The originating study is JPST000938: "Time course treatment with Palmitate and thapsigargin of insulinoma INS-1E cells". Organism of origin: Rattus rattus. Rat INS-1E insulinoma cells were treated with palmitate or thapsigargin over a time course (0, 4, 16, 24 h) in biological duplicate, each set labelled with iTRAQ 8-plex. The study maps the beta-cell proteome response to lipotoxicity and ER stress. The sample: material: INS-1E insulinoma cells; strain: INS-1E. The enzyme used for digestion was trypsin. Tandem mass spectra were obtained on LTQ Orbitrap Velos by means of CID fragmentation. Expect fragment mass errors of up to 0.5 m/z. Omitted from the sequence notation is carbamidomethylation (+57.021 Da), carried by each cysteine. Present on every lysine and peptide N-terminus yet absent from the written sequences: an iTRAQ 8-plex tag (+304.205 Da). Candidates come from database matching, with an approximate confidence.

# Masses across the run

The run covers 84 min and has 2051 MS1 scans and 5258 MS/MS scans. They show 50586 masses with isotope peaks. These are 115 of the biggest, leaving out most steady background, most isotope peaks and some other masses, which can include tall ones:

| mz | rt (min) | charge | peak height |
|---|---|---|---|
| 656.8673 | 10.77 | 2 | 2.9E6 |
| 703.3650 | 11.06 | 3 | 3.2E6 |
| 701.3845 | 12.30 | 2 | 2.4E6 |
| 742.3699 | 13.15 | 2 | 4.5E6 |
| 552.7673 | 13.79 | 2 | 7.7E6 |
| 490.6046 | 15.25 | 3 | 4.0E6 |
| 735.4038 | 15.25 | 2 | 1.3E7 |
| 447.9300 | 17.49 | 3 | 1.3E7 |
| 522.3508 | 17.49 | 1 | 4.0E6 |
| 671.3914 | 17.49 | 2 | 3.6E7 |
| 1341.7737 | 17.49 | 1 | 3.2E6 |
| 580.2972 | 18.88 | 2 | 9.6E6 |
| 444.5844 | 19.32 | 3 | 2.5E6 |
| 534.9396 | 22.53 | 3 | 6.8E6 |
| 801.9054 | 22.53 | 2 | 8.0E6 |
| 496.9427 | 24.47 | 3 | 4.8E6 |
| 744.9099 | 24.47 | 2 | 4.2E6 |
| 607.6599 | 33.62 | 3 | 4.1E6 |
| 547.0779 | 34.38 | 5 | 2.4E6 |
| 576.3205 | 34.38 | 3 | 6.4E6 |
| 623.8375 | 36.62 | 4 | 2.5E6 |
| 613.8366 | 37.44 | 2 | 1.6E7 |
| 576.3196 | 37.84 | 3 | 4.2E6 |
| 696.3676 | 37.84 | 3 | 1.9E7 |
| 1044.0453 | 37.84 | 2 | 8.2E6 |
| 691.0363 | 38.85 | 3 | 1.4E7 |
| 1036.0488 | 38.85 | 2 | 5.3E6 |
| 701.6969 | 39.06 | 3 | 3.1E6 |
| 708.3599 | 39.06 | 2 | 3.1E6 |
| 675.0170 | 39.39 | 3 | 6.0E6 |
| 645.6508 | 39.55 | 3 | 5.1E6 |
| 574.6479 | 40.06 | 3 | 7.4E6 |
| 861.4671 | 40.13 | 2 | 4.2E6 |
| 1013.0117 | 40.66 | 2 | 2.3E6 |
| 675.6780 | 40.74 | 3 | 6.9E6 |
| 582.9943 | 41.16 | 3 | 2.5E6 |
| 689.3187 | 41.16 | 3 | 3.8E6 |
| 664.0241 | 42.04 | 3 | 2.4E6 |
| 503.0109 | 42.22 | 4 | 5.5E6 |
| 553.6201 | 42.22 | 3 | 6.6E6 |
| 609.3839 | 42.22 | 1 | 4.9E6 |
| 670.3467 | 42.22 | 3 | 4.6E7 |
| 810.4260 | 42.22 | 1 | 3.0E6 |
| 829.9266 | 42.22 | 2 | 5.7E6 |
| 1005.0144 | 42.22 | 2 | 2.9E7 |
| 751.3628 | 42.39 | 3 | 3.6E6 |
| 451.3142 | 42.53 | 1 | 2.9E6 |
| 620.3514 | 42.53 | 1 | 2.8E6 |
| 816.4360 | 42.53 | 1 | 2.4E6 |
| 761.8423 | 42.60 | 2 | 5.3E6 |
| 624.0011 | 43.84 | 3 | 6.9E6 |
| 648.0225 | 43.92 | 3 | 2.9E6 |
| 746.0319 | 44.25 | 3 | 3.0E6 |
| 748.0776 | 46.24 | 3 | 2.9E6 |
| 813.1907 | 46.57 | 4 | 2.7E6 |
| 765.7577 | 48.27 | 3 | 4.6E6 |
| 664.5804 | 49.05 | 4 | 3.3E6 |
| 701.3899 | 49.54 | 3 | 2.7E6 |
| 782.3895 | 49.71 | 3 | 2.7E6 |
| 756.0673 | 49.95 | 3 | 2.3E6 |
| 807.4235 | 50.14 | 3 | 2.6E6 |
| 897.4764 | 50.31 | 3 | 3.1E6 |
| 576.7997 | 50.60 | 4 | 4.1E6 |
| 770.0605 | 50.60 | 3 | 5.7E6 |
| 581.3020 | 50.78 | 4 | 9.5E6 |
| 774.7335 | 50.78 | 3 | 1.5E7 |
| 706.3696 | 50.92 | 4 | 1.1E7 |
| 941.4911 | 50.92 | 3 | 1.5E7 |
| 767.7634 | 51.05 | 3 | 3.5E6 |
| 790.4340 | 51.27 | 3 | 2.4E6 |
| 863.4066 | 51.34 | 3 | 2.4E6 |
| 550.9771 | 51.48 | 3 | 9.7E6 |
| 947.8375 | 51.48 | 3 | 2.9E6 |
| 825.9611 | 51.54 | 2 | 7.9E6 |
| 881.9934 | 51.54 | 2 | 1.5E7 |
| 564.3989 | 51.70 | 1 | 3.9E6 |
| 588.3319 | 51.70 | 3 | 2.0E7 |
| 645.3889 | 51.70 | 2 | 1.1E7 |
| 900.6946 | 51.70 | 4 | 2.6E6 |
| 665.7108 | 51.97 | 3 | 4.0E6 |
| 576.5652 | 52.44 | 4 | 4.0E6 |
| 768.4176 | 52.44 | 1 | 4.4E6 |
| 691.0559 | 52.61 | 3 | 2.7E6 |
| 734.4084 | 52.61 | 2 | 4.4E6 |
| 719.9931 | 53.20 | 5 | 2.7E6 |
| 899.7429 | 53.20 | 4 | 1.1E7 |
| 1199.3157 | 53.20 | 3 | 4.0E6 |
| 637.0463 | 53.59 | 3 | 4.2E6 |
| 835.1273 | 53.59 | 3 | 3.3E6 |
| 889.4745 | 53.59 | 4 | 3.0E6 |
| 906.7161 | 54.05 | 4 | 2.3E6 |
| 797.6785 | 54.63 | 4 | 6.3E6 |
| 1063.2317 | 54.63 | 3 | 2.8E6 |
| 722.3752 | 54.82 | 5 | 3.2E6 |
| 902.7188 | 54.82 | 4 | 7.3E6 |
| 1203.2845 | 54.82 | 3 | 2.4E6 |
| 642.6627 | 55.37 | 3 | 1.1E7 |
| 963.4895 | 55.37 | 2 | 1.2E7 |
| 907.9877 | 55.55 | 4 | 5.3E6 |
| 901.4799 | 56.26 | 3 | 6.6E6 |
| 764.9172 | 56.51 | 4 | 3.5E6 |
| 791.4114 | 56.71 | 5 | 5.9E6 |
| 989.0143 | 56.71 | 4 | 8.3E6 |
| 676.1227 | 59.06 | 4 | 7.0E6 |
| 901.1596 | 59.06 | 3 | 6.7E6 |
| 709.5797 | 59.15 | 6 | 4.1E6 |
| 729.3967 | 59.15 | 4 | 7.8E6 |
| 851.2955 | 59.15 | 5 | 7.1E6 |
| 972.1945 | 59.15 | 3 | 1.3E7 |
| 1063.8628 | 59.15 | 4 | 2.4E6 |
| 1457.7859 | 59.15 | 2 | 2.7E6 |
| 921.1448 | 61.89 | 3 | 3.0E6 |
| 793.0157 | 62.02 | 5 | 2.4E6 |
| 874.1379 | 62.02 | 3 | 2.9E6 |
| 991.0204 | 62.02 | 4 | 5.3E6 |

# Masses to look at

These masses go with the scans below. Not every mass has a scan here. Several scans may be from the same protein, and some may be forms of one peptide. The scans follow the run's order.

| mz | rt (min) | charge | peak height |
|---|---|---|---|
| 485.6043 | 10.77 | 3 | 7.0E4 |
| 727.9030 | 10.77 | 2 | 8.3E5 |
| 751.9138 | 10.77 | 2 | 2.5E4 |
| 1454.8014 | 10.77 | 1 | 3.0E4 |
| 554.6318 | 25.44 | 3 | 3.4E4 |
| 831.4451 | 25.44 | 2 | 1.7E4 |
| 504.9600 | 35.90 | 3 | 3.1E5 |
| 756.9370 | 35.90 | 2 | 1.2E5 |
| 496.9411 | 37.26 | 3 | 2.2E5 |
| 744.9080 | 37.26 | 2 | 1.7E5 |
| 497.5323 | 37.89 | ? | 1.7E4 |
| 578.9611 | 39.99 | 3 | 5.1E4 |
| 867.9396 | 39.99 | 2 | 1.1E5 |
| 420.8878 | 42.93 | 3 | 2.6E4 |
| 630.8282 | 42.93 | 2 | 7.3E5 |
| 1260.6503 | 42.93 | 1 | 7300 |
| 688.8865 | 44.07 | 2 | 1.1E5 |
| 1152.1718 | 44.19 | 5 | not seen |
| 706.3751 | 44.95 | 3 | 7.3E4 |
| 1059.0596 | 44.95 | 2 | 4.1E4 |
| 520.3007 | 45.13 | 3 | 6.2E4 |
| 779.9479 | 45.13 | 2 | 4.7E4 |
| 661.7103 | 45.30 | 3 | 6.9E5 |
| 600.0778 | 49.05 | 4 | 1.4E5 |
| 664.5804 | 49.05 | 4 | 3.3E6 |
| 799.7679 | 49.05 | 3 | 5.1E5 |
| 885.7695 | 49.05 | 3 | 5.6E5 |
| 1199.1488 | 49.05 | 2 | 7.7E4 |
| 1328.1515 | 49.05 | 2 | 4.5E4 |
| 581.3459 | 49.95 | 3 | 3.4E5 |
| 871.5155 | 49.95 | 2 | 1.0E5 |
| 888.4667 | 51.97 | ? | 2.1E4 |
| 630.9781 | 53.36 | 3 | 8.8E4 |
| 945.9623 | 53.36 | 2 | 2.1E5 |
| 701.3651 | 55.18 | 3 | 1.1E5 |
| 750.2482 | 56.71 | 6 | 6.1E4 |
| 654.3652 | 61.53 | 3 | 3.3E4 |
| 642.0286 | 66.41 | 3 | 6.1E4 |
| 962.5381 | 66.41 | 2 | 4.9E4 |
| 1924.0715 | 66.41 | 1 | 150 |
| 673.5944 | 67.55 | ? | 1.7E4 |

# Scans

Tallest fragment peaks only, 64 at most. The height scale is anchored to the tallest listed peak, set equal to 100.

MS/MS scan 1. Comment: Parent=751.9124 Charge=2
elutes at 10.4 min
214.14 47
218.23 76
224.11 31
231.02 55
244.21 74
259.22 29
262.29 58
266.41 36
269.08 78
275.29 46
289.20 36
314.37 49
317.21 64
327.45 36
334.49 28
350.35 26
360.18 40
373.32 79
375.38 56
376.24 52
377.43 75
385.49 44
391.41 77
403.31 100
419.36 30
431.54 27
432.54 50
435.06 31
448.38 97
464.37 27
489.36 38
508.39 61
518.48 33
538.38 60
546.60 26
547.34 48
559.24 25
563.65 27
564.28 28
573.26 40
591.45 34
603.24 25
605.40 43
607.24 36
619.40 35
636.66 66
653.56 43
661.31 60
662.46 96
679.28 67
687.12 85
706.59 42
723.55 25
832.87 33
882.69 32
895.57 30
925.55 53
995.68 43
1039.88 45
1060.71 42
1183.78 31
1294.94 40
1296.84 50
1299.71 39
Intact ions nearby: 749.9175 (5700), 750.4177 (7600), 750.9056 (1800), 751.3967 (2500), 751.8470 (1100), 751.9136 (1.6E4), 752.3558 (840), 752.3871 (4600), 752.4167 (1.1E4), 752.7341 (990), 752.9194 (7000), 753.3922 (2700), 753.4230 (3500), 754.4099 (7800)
Call: no confident match

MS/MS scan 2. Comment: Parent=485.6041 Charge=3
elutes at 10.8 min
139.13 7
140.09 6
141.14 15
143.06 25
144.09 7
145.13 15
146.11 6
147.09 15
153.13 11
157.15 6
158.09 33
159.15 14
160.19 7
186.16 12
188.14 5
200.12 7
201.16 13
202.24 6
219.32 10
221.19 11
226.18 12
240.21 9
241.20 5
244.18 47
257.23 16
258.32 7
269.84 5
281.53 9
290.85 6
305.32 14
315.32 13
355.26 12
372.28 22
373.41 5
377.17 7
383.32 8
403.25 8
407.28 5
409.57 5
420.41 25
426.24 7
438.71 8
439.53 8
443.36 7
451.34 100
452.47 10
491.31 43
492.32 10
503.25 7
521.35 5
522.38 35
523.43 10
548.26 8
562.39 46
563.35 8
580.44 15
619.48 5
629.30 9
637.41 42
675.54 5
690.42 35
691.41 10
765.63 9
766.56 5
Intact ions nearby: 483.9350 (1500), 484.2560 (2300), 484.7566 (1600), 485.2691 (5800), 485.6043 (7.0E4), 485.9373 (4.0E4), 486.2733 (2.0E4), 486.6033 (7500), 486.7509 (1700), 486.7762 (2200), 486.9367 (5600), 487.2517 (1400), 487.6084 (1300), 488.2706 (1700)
Call: DAAQQDAK
Confidence in the match: secure
Protein: Ubiquitin domain-containing protein UBFD1 (Ubfd1, A6I8V8, Rattus norvegicus)
Marked peaks:
- y1^2+, 226.18
- y4^2+, 383.32
- b1, 420.41
- y1, 451.34
- y1 M+1, 452.47
- b2, 491.31
- b2 M+1, 492.32
- y2, 522.38
- y2 M+1, 523.43
- b3, 562.39
- b3 M+1, 563.35
- y3-18, 619.48
- y3, 637.41
- b4, 690.42
- b4 M+1, 691.41

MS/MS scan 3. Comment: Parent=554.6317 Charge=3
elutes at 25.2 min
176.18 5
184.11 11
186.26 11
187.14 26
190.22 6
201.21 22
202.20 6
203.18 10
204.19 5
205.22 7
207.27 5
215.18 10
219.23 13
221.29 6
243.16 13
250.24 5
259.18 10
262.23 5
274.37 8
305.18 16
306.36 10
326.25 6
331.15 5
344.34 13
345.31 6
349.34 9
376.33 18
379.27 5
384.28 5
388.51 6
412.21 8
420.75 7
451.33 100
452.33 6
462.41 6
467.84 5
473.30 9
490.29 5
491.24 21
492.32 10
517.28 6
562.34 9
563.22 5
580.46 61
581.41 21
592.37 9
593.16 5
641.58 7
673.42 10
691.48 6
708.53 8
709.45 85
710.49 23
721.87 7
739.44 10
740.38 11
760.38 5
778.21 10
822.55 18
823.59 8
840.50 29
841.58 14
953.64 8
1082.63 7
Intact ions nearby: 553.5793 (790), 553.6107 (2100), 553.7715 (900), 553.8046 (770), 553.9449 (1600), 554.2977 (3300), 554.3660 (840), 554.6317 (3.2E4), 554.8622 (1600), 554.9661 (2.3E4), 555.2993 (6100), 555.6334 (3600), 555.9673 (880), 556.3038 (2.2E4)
Call: ADTM(+15.99)TLEEK
Confidence in the match: secure
Protein: Neuronal-specific septin-3 (Septin3, Q9WU34, Rattus norvegicus)
Marked peaks:
- b1, 376.33
- b5^2+, 420.75
- y1, 451.33
- y1 M+1, 452.33
- y5^2+, 462.41
- b2-18, 473.30
- b2, 491.24
- y2-18, 562.34
- y2, 580.46
- y2 M+1, 581.41
- b3, 592.37
- y3-18, 691.48
- y3, 709.45
- y3 M+1, 710.49
- b4, 739.44
- y4, 822.55
- y4 M+1, 823.59
- b5, 840.50
- b5 M+1, 841.58
- b6, 953.64
- b7, 1082.63

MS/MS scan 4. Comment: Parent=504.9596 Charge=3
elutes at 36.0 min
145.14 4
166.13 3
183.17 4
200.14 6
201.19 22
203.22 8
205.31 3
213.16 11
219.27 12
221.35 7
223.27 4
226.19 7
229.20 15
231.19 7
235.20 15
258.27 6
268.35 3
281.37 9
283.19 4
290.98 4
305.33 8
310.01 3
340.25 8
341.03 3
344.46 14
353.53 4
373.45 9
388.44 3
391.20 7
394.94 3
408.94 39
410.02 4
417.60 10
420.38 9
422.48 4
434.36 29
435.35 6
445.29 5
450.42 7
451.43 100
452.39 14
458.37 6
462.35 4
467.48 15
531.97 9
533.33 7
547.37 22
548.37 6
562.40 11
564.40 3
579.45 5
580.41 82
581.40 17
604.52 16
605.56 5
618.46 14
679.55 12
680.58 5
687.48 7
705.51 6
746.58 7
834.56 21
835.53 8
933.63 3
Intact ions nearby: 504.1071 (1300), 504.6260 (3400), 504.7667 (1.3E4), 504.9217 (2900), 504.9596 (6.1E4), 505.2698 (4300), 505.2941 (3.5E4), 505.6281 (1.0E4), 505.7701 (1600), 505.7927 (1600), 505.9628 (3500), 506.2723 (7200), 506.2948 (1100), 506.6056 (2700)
Call: DLATEVEK
Confidence in the match: probable
Protein: AP-1 complex subunit gamma (Ap1g2, A6KGZ0, Rattus norvegicus)
Marked peaks:
- b4-18^2+, 344.46
- b5-18^2+, 408.94
- b1, 420.38
- y1-17, 434.36
- y1-17 M+1, 435.35
- y1, 451.43
- y1 M+1, 452.39
- b6-18^2+, 458.37
- b6^2+, 467.48
- b7^2+, 531.97
- b2, 533.33
- y7^2+, 547.37
- y2-18, 562.40
- y2, 580.41
- y2 M+1, 581.40
- b3, 604.52
- b3 M+1, 605.56
- y3, 679.55
- y3 M+1, 680.58
- b4-18, 687.48
- b4, 705.51
- b5, 834.56
- b5 M+1, 835.53
- b6, 933.63

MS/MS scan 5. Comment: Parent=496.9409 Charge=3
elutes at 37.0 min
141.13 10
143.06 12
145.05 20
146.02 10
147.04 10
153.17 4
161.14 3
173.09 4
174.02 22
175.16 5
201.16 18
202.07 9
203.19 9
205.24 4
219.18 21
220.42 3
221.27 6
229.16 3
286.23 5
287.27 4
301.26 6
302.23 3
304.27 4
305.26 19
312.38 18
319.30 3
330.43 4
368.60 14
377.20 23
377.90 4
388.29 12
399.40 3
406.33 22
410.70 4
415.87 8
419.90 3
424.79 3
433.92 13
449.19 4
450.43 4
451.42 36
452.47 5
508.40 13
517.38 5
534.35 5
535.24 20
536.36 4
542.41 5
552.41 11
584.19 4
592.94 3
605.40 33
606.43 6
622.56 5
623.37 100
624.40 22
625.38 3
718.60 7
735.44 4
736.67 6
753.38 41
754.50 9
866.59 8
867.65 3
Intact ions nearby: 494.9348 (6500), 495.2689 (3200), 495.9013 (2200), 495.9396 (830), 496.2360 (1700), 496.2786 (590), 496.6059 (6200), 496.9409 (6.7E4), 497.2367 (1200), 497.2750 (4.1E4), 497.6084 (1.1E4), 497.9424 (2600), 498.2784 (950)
Call: TEW(+31.99)LDGK
Confidence in the match: probable
Protein: Peptidyl-prolyl cis-trans isomerase A (Ppia, P10111, Rattus norvegicus)
Marked peaks:
- y3^2+, 312.38
- b3^2+, 377.20
- b1, 406.33
- b4^2+, 433.92
- y1, 451.42
- y1 M+1, 452.47
- y2, 508.40
- b2-18, 517.38
- b2, 535.24
- b2 M+1, 536.36
- y6^2+, 542.41
- y3-18, 605.40
- y3, 623.37
- y3 M+1, 624.40
- b3-18, 735.44
- b3, 753.38
- b3 M+1, 754.50
- b4, 866.59
- b4 M+1, 867.65

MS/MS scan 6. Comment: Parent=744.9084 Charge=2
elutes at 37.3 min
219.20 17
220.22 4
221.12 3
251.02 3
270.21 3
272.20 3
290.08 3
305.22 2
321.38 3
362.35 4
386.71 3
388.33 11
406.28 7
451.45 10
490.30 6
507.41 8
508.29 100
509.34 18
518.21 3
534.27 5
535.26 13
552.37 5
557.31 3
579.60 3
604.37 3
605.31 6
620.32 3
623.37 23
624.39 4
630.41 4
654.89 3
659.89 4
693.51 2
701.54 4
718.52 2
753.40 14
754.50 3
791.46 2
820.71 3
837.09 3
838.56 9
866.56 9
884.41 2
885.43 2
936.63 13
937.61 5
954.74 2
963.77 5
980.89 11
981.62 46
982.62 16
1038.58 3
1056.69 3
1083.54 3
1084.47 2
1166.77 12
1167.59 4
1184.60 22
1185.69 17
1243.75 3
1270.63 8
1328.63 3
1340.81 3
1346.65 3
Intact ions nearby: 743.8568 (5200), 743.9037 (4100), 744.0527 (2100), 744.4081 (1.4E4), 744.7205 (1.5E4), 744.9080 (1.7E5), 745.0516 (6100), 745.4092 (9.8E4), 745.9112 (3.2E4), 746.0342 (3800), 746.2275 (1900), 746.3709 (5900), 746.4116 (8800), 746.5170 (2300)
Same neutral mass as scan 5, in a different charge state and at about the same time. Recurring here: scan 5's b1, b2, b3, b4, y1, y2 and y3.
Call: TEW(+31.99)LDGK
Confidence in the match: probable
Protein: Peptidyl-prolyl cis-trans isomerase A (Ppia, P10111, Rattus norvegicus)
Marked peaks:
- b1, 406.28
- y1, 451.45
- y2-18, 490.30
- a2, 507.41
- y2, 508.29
- y2 M+1, 509.34
- b2, 535.26
- y3-18, 605.31
- y3, 623.37
- y3 M+1, 624.39
- y4-18, 718.52
- b3, 753.40
- b3 M+1, 754.50
- a4, 838.56
- b4, 866.56
- y5-18, 936.63
- y5, 954.74
- b5, 981.62
- b5 M+1, 982.62
- b6, 1038.58
- y6, 1083.54
- y6 M+1, 1084.47

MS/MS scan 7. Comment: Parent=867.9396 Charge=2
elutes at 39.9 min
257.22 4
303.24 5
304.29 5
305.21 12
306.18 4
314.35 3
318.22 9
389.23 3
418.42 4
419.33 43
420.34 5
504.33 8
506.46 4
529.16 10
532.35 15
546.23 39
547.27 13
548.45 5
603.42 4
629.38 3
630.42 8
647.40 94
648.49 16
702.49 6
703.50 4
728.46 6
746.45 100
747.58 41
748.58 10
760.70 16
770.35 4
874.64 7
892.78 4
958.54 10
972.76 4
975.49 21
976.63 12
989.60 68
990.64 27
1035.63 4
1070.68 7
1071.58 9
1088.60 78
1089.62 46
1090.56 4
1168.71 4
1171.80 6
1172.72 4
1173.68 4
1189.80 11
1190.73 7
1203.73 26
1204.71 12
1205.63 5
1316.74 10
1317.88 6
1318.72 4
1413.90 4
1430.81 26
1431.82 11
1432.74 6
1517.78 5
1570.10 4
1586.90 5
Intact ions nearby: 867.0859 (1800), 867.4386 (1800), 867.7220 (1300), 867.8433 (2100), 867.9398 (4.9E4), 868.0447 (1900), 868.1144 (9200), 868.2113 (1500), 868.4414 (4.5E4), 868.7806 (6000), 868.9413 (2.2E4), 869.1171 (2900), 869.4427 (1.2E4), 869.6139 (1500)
Call: NIDINDVTPNCR
Confidence in the match: secure
Protein: 26S proteasome regulatory subunit 8 (Psmc5, P62198, Rattus norvegicus)
Marked peaks:
- y2-17, 318.22
- b1, 419.33
- b1 M+1, 420.34
- a2, 504.33
- b2, 532.35
- y4, 546.23
- y4 M+1, 547.27
- b3-17, 630.42
- y5 or b3, 647.40
- y6-18, 728.46
- y6, 746.45
- y6 M+1, 747.58
- b4, 760.70
- b5, 874.64
- y8-17, 958.54
- y8, 975.49
- y8 M+1, 976.63
- b6, 989.60
- b6 M+1, 990.64
- b7-18, 1070.68
- y9-17 or b7-17, 1071.58
- y9, 1088.60
- y9 M+1, 1089.62
- b8-18, 1171.80
- b8, 1189.80
- b8 M+1, 1190.73
- y10, 1203.73
- y10 M+1, 1204.71
- y11, 1316.74
- y11 M+1, 1317.88

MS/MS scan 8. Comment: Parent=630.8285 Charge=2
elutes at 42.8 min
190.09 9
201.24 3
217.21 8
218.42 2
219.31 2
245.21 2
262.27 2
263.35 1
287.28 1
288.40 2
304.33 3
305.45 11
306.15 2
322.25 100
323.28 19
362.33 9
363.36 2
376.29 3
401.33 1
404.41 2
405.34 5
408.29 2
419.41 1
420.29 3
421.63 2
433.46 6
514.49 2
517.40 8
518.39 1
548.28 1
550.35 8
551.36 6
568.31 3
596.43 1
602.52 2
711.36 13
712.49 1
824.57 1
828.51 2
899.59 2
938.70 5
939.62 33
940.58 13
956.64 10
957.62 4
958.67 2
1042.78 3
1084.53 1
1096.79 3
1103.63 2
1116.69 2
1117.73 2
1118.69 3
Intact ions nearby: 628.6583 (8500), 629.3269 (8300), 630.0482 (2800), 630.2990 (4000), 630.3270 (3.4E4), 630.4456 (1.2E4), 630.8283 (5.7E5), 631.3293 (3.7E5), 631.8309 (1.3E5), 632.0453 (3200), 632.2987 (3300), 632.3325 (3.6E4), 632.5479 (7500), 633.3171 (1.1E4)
Call: GAYDLDFR
Confidence in the match: secure
Protein: RNA binding motif protein 6 (Rbm6, A0A8I6A326, Rattus norvegicus)
Marked peaks:
- y2-18, 304.33
- y2, 322.25
- b1, 362.33
- b1 M+1, 363.36
- a2, 405.34
- y3-17, 420.29
- b2, 433.46
- y4, 550.35
- a3, 568.31
- b4, 711.36
- b4 M+1, 712.49
- b5, 824.57
- y6, 828.51
- b6, 939.62
- b6 M+1, 940.58

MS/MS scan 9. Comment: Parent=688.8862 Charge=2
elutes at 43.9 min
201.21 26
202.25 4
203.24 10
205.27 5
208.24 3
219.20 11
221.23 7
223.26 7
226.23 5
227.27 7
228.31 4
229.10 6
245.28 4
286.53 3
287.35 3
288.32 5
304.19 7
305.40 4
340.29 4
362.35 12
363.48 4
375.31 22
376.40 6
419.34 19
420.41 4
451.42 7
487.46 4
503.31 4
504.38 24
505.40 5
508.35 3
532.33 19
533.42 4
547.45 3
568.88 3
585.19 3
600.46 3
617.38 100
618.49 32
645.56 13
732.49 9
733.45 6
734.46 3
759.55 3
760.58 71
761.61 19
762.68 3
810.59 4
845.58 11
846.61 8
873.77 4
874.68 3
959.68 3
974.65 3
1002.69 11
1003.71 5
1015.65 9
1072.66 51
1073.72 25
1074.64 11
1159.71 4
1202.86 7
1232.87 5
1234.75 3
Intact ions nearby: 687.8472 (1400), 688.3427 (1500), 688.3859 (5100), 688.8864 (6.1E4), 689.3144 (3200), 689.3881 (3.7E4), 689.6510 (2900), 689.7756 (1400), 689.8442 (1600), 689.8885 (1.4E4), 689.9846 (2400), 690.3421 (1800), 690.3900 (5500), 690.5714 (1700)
Call: GGIIDLEAER
Confidence in the match: secure
Protein: Ring finger protein 25 (Rnf25, A0ABK0LA20, Rattus norvegicus)
Marked peaks:
- y2, 304.19
- b1, 362.35
- b1 M+1, 363.48
- y3, 375.31
- y3 M+1, 376.40
- b2, 419.34
- b2 M+1, 420.41
- y4, 504.38
- y4 M+1, 505.40
- y9^2+, 508.35
- b3, 532.33
- b3 M+1, 533.42
- y5-17, 600.46
- y5, 617.38
- y5 M+1, 618.49
- b4, 645.56
- y6, 732.49
- b5, 760.58
- b5 M+1, 761.61
- y7, 845.58
- b6, 873.77
- b6 M+1, 874.68
- a7, 974.65
- b7, 1002.69
- b7 M+1, 1003.71
- y9, 1015.65
- b8, 1073.72
- b8 M+1, 1074.64
- b9, 1202.86

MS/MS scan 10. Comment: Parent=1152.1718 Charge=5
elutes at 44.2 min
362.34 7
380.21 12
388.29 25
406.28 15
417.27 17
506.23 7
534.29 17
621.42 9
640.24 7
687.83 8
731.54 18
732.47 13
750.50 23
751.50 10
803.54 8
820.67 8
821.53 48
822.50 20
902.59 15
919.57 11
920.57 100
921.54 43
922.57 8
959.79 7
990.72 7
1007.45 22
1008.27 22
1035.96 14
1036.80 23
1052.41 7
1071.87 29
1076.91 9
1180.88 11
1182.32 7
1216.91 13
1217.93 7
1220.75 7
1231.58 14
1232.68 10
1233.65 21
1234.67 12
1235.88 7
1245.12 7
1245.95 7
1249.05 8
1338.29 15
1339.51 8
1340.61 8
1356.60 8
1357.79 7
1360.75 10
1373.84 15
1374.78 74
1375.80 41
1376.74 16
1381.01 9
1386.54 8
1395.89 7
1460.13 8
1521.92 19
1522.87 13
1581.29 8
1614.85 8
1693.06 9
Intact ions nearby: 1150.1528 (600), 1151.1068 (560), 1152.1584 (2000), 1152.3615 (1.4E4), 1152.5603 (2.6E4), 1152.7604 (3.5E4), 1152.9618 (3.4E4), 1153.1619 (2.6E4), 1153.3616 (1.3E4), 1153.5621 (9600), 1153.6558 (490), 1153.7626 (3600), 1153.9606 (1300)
Call: no reliable match

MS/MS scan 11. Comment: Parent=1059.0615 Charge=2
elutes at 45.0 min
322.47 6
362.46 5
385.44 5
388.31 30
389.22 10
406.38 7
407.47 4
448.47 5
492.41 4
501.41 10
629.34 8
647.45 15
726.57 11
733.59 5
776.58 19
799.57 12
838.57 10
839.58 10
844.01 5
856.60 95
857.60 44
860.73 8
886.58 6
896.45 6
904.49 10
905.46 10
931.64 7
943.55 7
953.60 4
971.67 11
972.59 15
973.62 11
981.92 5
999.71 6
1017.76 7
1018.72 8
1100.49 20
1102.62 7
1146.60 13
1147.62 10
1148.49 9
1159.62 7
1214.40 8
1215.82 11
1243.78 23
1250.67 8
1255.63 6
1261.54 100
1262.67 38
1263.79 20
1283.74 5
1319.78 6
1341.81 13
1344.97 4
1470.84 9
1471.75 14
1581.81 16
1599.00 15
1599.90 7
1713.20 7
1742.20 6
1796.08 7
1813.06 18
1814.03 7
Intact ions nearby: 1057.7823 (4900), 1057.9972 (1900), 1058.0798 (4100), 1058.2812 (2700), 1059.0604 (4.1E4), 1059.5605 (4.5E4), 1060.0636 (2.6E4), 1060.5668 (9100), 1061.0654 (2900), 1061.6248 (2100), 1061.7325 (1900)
Call: TLQEQLEN(+0.98)GPNTQLAR
Confidence in the match: secure
Protein: Ribosome-binding protein 1 (Rrbp1, F1M853, Rattus norvegicus)
Marked peaks:
- b1, 406.38
- b2-18, 501.41
- b3-18, 629.34
- b3, 647.45
- b4, 776.58
- y7, 799.57
- y8-18, 838.57
- y8, 856.60
- y8 M+1, 857.60
- b5-18, 886.58
- b5, 904.49
- y9-18, 953.60
- y9, 971.67
- b6-18, 999.71
- b6, 1017.76
- y10, 1100.49
- b7, 1146.60
- b7 M+1, 1147.62
- b8-18, 1243.78
- b8, 1261.54
- b8 M+1, 1262.67
- y12, 1341.81
- y13, 1470.84
- y14-17, 1581.81
- y14, 1599.00
- y14 M+1, 1599.90

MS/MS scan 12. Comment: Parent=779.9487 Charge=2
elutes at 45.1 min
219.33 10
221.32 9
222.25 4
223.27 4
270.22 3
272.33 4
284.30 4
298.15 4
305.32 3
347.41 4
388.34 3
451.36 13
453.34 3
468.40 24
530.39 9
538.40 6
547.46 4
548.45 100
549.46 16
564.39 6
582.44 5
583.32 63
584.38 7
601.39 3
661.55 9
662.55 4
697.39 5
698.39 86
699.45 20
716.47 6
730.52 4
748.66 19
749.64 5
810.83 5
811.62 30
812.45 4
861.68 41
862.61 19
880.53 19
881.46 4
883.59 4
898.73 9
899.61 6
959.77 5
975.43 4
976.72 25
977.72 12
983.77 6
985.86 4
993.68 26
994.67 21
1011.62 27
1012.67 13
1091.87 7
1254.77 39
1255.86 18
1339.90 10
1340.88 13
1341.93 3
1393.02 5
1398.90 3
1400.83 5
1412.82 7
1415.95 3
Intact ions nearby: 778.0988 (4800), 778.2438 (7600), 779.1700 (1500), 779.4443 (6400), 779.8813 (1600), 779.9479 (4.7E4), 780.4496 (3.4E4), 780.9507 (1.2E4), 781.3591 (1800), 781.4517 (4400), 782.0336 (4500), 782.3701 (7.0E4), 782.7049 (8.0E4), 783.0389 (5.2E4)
Call: YDDISLPK
Confidence in the match: secure
Protein: Small ribosomal subunit protein eS6 (St7l, A0A0G2K7G8, Rattus norvegicus) (or a close relative)
Marked peaks:
- y1, 451.36
- b1, 468.40
- y2-18, 530.39
- y2, 548.45
- y2 M+1, 549.46
- b2, 583.32
- b2 M+1, 584.38
- y3, 661.55
- y3 M+1, 662.55
- b3, 698.39
- b3 M+1, 699.45
- y4-18, 730.52
- y4, 748.66
- y4 M+1, 749.64
- b4, 811.62
- b4 M+1, 812.45
- y5, 861.68
- y5 M+1, 862.61
- b5-18, 880.53
- b5-18 M+1, 881.46
- b5, 898.73
- b5 M+1, 899.61
- y6-17, 959.77
- y6, 976.72
- y6 M+1, 977.72
- b6-18, 993.68
- b6-18 M+1, 994.67
- b6, 1011.62
- b6 M+1, 1012.67
- y7, 1091.87

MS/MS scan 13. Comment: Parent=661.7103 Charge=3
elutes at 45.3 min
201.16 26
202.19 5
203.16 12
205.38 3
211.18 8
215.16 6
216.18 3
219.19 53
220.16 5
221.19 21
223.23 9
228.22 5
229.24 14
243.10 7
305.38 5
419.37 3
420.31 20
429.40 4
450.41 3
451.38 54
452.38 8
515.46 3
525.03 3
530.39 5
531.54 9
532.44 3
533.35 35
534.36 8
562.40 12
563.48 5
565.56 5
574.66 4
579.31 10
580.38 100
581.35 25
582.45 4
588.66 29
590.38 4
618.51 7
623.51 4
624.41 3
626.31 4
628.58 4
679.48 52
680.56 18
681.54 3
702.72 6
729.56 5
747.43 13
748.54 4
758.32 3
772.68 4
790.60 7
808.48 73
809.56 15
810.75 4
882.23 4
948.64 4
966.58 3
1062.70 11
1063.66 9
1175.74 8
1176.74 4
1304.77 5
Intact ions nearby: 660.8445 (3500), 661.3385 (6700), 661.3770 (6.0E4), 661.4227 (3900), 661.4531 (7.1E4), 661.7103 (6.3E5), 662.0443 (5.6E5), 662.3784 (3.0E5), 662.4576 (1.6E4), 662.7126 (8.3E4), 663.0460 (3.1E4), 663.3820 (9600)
Call: AGM(+15.99)VQRVQNEVK
Confidence in the match: outside chance
Protein: Serine/threonine-protein kinase PLK4 (Plk4, B2GUY1, Rattus norvegicus), if the peptide is right
Marked peaks:
- y1, 451.38
- y1 M+1, 452.38
- y2-17, 533.35
- y2-17 M+1, 534.36
- b3-18, 562.40
- b3-18 M+1, 563.48
- b3, 580.38
- b3 M+1, 581.35
- y3 or b4, 679.48
- y9^2+, 702.72
- b7, 1062.70
- b7 M+1, 1063.66

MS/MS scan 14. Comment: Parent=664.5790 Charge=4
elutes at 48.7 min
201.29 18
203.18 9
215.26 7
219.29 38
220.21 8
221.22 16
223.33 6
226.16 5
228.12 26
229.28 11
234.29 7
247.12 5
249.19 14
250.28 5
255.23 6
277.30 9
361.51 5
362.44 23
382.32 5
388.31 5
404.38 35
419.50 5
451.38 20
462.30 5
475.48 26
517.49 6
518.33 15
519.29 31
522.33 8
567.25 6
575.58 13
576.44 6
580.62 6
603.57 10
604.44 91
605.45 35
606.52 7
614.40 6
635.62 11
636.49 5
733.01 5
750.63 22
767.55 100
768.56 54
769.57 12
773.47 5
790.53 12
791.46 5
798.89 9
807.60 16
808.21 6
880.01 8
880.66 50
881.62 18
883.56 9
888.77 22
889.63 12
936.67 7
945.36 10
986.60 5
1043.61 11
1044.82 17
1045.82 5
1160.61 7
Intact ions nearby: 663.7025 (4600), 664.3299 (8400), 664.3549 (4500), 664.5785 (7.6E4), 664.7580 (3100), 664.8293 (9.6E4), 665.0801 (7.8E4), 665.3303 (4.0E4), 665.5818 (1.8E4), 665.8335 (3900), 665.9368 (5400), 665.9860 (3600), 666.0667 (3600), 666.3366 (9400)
Call: GLEYLYLNVHDEDRDDQTR
Confidence in the match: secure
Protein: Cytoplasmic dynein 1 light intermediate chain 1 (Dync1li1, Q9QXU8, Rattus norvegicus)
Marked peaks:
- b1, 362.44
- y3, 404.38
- b2, 475.48
- y4, 519.29
- y9^2+, 575.58
- b3, 604.44
- b3 M+1, 605.45
- y12^2+, 750.63
- b4, 767.55
- b4 M+1, 768.56
- y6-17, 773.47
- y6, 790.53
- y6 M+1, 791.46
- b5, 880.66
- b5 M+1, 881.62
- y14^2+, 888.77
- y15^2+, 945.36
- b6, 1043.61

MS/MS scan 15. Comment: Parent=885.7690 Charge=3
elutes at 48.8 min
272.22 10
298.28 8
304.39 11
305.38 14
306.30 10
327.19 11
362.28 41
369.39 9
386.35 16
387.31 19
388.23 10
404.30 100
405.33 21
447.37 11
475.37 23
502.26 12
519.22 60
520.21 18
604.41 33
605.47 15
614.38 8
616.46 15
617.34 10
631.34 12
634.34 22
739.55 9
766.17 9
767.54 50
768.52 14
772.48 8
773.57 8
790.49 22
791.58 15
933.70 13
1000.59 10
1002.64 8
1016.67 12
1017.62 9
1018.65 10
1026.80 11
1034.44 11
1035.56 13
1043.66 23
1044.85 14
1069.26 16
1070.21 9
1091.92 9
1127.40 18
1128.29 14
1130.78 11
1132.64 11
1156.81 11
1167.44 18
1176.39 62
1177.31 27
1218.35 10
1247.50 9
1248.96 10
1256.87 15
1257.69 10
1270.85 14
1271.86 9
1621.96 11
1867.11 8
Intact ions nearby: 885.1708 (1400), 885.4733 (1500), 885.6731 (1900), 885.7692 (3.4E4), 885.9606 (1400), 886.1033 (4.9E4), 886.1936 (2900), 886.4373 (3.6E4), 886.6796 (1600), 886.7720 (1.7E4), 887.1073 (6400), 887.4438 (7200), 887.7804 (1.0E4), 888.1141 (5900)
Same neutral mass as scan 14, at another charge and at about the same time. Shared peaks include scan 14's b1, b2, b3, b4, b6, y3, y4 and y6.
Call: GLEYLYLNVHDEDRDDQTR
Confidence in the match: secure
Protein: Cytoplasmic dynein 1 light intermediate chain 1 (Dync1li1, Q9QXU8, Rattus norvegicus)
Marked peaks:
- b1, 362.28
- y3-18, 386.35
- y3-17, 387.31
- y3, 404.30
- y3 M+1, 405.33
- a2, 447.37
- b2, 475.37
- y4-17, 502.26
- y4, 519.22
- y4 M+1, 520.21
- b3, 604.41
- b3 M+1, 605.47
- y5, 634.34
- b4, 767.54
- b4 M+1, 768.52
- y6-18, 772.48
- y6, 790.49
- b13^2+, 933.70
- b14-18^2+, 1002.64
- y16^2+, 1026.80
- y8, 1034.44
- b6, 1043.66
- b6 M+1, 1044.85
- b15^2+, 1069.26
- b7, 1156.81
- b8, 1270.85
- b8 M+1, 1271.86
- b11, 1621.96

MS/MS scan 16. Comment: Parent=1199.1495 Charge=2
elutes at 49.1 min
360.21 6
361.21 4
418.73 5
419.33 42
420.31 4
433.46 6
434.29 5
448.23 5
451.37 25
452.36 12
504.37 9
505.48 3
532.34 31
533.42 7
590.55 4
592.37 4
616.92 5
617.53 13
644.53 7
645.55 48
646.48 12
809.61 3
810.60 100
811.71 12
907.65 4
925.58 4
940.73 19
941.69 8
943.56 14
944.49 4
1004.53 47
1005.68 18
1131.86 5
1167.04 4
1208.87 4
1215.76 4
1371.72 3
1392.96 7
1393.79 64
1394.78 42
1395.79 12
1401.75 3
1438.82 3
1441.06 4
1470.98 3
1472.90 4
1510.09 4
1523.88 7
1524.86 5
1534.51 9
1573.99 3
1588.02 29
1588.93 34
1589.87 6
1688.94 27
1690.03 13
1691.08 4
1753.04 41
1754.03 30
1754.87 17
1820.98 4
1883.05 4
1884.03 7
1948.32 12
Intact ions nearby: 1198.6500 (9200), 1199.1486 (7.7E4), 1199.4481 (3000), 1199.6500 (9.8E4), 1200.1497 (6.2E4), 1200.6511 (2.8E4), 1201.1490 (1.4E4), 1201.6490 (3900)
Call: NLIPM(+15.99)DPNGLSDPYVK
Confidence in the match: secure
Protein: Protein kinase C alpha type (Prkca, P05696, Rattus norvegicus) (or a close relative)
Marked peaks:
- b1, 419.33
- b1 M+1, 420.31
- y1-18, 433.46
- y1, 451.37
- a2, 504.37
- b2, 532.34
- a3, 617.53
- b3, 645.55
- b3 M+1, 646.48
- y4, 810.60
- y4 M+1, 811.71
- y5-18, 907.65
- y5, 925.58
- b6, 1004.53
- b6 M+1, 1005.68
- b8, 1215.76
- y10, 1393.79
- y10 M+1, 1394.78
- b11, 1472.90
- b12, 1588.02
- b12 M+1, 1588.93
- y13, 1753.04
- y13 M+1, 1754.03

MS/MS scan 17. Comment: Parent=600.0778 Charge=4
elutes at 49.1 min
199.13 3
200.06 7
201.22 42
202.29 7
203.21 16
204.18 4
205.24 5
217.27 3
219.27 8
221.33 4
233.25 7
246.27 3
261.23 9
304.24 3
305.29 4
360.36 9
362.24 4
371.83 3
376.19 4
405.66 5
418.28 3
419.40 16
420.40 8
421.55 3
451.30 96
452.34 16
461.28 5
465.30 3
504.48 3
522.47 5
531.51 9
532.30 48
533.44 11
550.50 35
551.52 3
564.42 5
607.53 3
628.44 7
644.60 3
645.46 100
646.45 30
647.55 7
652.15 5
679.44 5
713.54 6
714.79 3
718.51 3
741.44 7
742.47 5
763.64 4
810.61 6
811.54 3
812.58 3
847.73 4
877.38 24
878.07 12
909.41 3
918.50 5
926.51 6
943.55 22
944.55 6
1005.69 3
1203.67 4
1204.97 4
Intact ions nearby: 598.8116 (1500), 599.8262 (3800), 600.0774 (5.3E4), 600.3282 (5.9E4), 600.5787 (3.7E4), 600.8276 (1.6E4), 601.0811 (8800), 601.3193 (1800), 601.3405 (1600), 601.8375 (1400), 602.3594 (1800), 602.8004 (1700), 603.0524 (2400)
The same neutral mass as scan 16, at another charge and at about the same time. Shared peaks include scan 16's b1, b2, b3, y1 and y4.
Call: NLIPM(+15.99)DPNGLSDPYVK
Confidence in the match: secure
Protein: Protein kinase C alpha type (Prkca, P05696, Rattus norvegicus) (or a close relative)
Marked peaks:
- b1, 419.40
- y1, 451.30
- y1 M+1, 452.34
- b2, 532.30
- b2 M+1, 533.44
- y2, 550.50
- y2 M+1, 551.52
- b3, 645.46
- b3 M+1, 646.45
- y3, 713.54
- y4, 810.61
- y4 M+1, 811.54
- y13^2+, 877.38

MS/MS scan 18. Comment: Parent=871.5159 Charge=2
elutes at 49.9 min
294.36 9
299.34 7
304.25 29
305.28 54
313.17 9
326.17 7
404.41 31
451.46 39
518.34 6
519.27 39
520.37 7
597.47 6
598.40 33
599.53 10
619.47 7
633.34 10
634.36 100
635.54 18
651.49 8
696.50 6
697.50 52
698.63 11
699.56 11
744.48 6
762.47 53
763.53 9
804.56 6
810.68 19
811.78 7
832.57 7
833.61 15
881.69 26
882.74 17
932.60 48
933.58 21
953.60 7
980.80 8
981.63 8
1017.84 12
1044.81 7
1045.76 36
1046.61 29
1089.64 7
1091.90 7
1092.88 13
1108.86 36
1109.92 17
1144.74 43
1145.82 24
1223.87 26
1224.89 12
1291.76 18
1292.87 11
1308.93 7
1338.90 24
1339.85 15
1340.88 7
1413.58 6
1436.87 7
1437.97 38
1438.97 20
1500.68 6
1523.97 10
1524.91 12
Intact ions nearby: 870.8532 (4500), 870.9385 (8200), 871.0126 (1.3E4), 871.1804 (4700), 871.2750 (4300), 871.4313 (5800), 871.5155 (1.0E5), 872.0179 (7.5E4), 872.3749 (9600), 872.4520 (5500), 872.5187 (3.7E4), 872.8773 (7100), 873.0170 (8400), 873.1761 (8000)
Call: VDDQVAIVFK
Confidence in the match: secure
Protein: Serine/threonine-protein phosphatase 2A activator (Ptpa, A0ABK0L0P6, Rattus norvegicus)
Marked peaks:
- b1, 404.41
- y1, 451.46
- b2, 519.27
- b2 M+1, 520.37
- y2, 598.40
- y2 M+1, 599.53
- b3, 634.36
- b3 M+1, 635.54
- y3, 697.50
- y3 M+1, 698.63
- b4-18, 744.48
- b4, 762.47
- b4 M+1, 763.53
- y4, 810.68
- y4 M+1, 811.78
- a5, 833.61
- y5, 881.69
- y5 M+1, 882.74
- b6, 932.60
- b6 M+1, 933.58
- y6, 980.80
- b7, 1045.76
- b7 M+1, 1046.61
- y7-17, 1091.90
- y7, 1108.86
- y7 M+1, 1109.92
- b8, 1144.74
- b8 M+1, 1145.82
- y8, 1223.87
- y8 M+1, 1224.89
- b9, 1291.76
- b9 M+1, 1292.87
- y9, 1338.90
- y9 M+1, 1339.85

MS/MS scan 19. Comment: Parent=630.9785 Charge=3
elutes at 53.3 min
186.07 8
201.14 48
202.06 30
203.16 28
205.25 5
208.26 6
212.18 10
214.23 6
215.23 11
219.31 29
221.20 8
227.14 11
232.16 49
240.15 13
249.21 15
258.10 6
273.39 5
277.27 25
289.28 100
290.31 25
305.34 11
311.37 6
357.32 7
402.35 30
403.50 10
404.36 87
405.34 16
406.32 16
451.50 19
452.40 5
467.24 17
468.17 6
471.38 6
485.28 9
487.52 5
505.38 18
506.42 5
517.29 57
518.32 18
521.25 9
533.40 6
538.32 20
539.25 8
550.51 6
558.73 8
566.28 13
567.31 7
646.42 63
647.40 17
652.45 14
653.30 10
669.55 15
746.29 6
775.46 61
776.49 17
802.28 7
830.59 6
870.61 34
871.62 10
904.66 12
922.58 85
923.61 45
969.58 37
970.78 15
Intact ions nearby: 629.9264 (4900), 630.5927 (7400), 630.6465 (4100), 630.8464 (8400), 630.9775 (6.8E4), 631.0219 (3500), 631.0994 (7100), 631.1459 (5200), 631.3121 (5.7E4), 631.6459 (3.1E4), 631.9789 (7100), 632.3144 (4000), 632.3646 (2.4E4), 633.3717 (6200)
Call: VTM(+15.99)W(+31.99)VFEEDIGGR
Confidence in the match: probable
Protein: Glycerol-3-phosphate dehydrogenase [NAD(+)], cytoplasmic (Gpd1, O35077, Rattus norvegicus)
Marked peaks:
- y2-18, 214.23
- y2-17, 215.23
- y2, 232.16
- y3, 289.28
- y4, 402.35
- y4 M+1, 403.50
- b1, 404.36
- b1 M+1, 405.34
- b2, 505.38
- b2 M+1, 506.42
- y5, 517.29
- y5 M+1, 518.32
- y6, 646.42
- y6 M+1, 647.40
- b3, 652.45
- y7, 775.46
- y7 M+1, 776.49
- b10^2+, 802.28
- b11^2+, 830.59
- b4, 870.61
- b4 M+1, 871.62
- y8, 922.58
- y8 M+1, 923.61
- b5, 969.58
- b5 M+1, 970.78

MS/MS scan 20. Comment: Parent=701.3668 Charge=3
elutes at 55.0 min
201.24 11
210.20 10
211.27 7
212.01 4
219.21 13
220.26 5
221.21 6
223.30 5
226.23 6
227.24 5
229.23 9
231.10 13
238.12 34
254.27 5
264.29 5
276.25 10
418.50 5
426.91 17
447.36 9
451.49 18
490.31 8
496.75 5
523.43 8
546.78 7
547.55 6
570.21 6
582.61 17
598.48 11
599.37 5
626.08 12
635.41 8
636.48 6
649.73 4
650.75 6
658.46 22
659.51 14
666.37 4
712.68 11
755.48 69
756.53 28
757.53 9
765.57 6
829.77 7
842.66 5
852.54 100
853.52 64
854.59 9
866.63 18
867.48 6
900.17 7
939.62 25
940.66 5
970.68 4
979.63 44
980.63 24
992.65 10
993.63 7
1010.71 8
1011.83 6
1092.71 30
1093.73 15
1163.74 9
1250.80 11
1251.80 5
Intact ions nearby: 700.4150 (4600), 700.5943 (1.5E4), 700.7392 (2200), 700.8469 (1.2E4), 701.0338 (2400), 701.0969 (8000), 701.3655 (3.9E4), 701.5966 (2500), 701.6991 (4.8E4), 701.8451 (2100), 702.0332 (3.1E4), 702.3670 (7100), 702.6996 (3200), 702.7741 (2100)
Call: W(+31.99)LDDLLASPPPNSGGAR
Confidence in the match: probable
Protein: Tankyrase 1 binding protein 1 (Tnks1bp1, D3ZF26, Rattus norvegicus)
Marked peaks:
- y2-17, 229.23
- y9^2+, 426.91
- y5, 447.36
- b1, 523.43
- b7^2+, 582.61
- b8^2+, 626.08
- b2, 636.48
- y7, 658.46
- y8, 755.48
- y8 M+1, 756.53
- y9, 852.54
- y9 M+1, 853.52
- b4, 866.63
- b4 M+1, 867.48
- y10, 939.62
- y10 M+1, 940.66
- b5, 979.63
- b5 M+1, 980.63
- y11-18, 992.65
- y11, 1010.71
- y11 M+1, 1011.83
- b6, 1092.71
- b6 M+1, 1093.73
- b7, 1163.74
- b8, 1250.80
- b8 M+1, 1251.80

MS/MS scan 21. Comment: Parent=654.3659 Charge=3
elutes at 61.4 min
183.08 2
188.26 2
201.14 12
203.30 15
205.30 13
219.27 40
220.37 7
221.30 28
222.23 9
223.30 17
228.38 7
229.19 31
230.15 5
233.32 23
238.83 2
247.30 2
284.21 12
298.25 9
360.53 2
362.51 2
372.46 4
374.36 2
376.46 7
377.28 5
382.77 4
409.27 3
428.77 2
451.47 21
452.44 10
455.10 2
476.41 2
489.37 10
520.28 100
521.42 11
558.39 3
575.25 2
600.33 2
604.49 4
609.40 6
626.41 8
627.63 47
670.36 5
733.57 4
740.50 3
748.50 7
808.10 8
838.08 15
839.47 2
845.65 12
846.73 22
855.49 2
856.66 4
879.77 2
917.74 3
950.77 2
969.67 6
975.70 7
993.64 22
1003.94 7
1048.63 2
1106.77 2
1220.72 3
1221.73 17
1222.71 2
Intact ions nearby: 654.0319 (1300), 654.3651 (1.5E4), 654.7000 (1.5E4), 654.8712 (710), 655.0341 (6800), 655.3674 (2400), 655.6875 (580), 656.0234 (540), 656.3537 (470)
Call: not identified

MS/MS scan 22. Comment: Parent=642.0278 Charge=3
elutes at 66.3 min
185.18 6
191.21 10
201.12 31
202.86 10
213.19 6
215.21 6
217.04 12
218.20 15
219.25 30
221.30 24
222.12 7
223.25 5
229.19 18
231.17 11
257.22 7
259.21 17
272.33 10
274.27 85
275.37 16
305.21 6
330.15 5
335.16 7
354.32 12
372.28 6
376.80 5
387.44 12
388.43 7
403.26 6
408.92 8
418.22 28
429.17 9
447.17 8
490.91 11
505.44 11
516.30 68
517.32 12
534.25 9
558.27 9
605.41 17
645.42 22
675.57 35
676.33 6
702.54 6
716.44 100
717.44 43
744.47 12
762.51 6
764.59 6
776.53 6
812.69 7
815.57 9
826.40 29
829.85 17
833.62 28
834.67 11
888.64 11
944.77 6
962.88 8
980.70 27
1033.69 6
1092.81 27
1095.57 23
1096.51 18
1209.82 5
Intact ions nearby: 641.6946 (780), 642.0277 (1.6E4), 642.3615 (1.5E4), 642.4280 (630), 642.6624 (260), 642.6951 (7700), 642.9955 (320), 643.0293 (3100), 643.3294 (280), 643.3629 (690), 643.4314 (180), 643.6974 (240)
Call: LSGLSAFDIAEELVR
Confidence in the match: secure
Protein: Methyl-CpG binding domain protein 3 (Mbd3, F7EY92, Rattus norvegicus)
Marked peaks:
- y2-17, 257.22
- y2, 274.27
- y3, 387.44
- b1, 418.22
- b7^2+, 490.91
- b2, 505.44
- y4, 516.30
- y4 M+1, 517.32
- y5, 645.42
- b4, 675.57
- y6, 716.44
- y6 M+1, 717.44
- b5-18, 744.47
- b5, 762.51
- b6-18, 815.57
- b13^2+, 826.40
- b6, 833.62
- b6 M+1, 834.67
- y8, 944.77
- b7, 980.70
- b8, 1095.57
- b8 M+1, 1096.51

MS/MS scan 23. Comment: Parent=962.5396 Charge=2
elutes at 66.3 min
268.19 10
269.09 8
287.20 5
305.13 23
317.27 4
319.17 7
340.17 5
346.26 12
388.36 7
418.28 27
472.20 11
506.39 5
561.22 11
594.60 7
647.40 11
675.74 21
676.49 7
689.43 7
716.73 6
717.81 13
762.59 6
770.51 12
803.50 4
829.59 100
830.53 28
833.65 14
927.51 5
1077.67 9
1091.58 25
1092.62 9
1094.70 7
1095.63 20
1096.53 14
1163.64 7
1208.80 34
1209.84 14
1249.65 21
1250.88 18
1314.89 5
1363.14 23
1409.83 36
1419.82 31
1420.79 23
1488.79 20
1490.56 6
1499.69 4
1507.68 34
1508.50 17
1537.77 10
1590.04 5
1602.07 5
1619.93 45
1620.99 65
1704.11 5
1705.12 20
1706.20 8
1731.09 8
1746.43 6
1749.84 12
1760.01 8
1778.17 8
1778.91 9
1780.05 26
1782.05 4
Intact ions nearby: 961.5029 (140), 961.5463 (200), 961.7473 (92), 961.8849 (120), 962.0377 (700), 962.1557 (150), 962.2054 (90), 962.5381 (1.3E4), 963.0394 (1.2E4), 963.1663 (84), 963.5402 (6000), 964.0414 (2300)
The same neutral mass as scan 22, in a different charge state and at about the same time. Shared peaks include that scan's b1, b4, b5, b6, b8 and y6.
Call: LSGLSAFDIAEELVR
Confidence in the match: secure
Protein: Methyl-CpG binding domain protein 3 (Mbd3, F7EY92, Rattus norvegicus)
Marked peaks:
- b1, 418.28
- a4, 647.40
- b4, 675.74
- y6, 716.73
- b5, 762.59
- y7, 829.59
- y7 M+1, 830.53
- b6, 833.65
- y8-17, 927.51
- b8-18, 1077.67
- y9, 1091.58
- y9 M+1, 1092.62
- b8, 1095.63
- b8 M+1, 1096.53
- b9, 1208.80
- b9 M+1, 1209.84
- y11, 1249.65
- y13, 1419.82
- y13 M+1, 1420.79
- y14-18, 1488.79
- b12, 1537.77
- b14, 1749.84

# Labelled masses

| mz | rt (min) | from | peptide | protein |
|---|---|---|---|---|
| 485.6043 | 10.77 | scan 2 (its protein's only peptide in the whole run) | DAAQQDAK | Ubfd1 (rests on one peptide) |
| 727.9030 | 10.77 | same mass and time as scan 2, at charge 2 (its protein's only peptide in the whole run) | DAAQQDAK | Ubfd1 (rests on one peptide) |
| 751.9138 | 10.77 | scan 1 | unassigned | - |
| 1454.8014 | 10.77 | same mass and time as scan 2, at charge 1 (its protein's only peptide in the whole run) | DAAQQDAK | Ubfd1 (rests on one peptide) |
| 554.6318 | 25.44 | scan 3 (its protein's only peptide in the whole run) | ADTM(+15.99)TLEEK | Septin3 (rests on one peptide) |
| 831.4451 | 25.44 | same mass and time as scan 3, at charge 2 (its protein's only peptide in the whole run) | ADTM(+15.99)TLEEK | Septin3 (rests on one peptide) |
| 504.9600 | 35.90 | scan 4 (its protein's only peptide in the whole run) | DLATEVEK | Ap1g2 (rests on one peptide) |
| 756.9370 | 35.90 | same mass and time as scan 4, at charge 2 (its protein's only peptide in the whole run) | DLATEVEK | Ap1g2 (rests on one peptide) |
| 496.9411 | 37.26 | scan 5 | TEW(+31.99)LDGK | Ppia |
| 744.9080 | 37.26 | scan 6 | TEW(+31.99)LDGK | Ppia |
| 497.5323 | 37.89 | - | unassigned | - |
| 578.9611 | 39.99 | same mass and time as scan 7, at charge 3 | NIDINDVTPNCR | Psmc5 |
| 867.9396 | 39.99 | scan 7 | NIDINDVTPNCR | Psmc5 |
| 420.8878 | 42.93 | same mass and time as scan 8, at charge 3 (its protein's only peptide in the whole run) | GAYDLDFR | Rbm6 (rests on one peptide) |
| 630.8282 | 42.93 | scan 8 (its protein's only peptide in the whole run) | GAYDLDFR | Rbm6 (rests on one peptide) |
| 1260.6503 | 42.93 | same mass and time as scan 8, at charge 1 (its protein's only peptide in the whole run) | GAYDLDFR | Rbm6 (rests on one peptide) |
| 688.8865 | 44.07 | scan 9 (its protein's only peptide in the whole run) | GGIIDLEAER | Rnf25 (rests on one peptide) |
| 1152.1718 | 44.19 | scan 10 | unassigned | - |
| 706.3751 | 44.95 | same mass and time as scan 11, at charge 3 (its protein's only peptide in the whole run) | TLQEQLEN(+0.98)GPNTQLAR | Rrbp1 (rests on one peptide) |
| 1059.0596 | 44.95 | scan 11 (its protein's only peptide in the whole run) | TLQEQLEN(+0.98)GPNTQLAR | Rrbp1 (rests on one peptide) |
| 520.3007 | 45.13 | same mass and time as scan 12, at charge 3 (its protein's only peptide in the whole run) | YDDISLPK | St7l (or a close relative) (rests on one peptide) |
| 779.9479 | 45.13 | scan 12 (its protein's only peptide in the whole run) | YDDISLPK | St7l (or a close relative) (rests on one peptide) |
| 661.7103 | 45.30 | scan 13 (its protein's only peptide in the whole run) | AGM(+15.99)VQRVQNEVK (only a guess) | Plk4, if the peptide is right (rests on one peptide) |
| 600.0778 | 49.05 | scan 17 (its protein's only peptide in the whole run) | NLIPM(+15.99)DPNGLSDPYVK | Prkca (or a close relative) (rests on one peptide) |
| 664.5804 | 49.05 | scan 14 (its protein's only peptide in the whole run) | GLEYLYLNVHDEDRDDQTR | Dync1li1 (rests on one peptide) |
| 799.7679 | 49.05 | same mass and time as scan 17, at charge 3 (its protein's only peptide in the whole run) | NLIPM(+15.99)DPNGLSDPYVK | Prkca (or a close relative) (rests on one peptide) |
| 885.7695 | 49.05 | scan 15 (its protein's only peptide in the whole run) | GLEYLYLNVHDEDRDDQTR | Dync1li1 (rests on one peptide) |
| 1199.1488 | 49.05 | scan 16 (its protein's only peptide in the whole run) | NLIPM(+15.99)DPNGLSDPYVK | Prkca (or a close relative) (rests on one peptide) |
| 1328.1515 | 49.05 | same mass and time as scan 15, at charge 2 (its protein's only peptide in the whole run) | GLEYLYLNVHDEDRDDQTR | Dync1li1 (rests on one peptide) |
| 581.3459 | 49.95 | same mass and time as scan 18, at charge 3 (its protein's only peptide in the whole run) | VDDQVAIVFK | Ptpa (rests on one peptide) |
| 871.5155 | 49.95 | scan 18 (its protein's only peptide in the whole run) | VDDQVAIVFK | Ptpa (rests on one peptide) |
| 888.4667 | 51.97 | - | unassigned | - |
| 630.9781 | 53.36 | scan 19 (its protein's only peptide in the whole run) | VTM(+15.99)W(+31.99)VFEEDIGGR | Gpd1 (rests on one peptide) |
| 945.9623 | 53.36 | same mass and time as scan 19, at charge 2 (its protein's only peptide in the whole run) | VTM(+15.99)W(+31.99)VFEEDIGGR | Gpd1 (rests on one peptide) |
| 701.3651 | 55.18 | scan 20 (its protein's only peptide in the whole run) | W(+31.99)LDDLLASPPPNSGGAR | Tnks1bp1 (rests on one peptide) |
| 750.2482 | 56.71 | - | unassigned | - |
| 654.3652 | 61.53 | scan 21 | unassigned | - |
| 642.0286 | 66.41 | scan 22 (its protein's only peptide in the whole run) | LSGLSAFDIAEELVR | Mbd3 (rests on one peptide) |
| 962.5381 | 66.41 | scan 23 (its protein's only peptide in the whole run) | LSGLSAFDIAEELVR | Mbd3 (rests on one peptide) |
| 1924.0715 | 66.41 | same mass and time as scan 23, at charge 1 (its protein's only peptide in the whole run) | LSGLSAFDIAEELVR | Mbd3 (rests on one peptide) |
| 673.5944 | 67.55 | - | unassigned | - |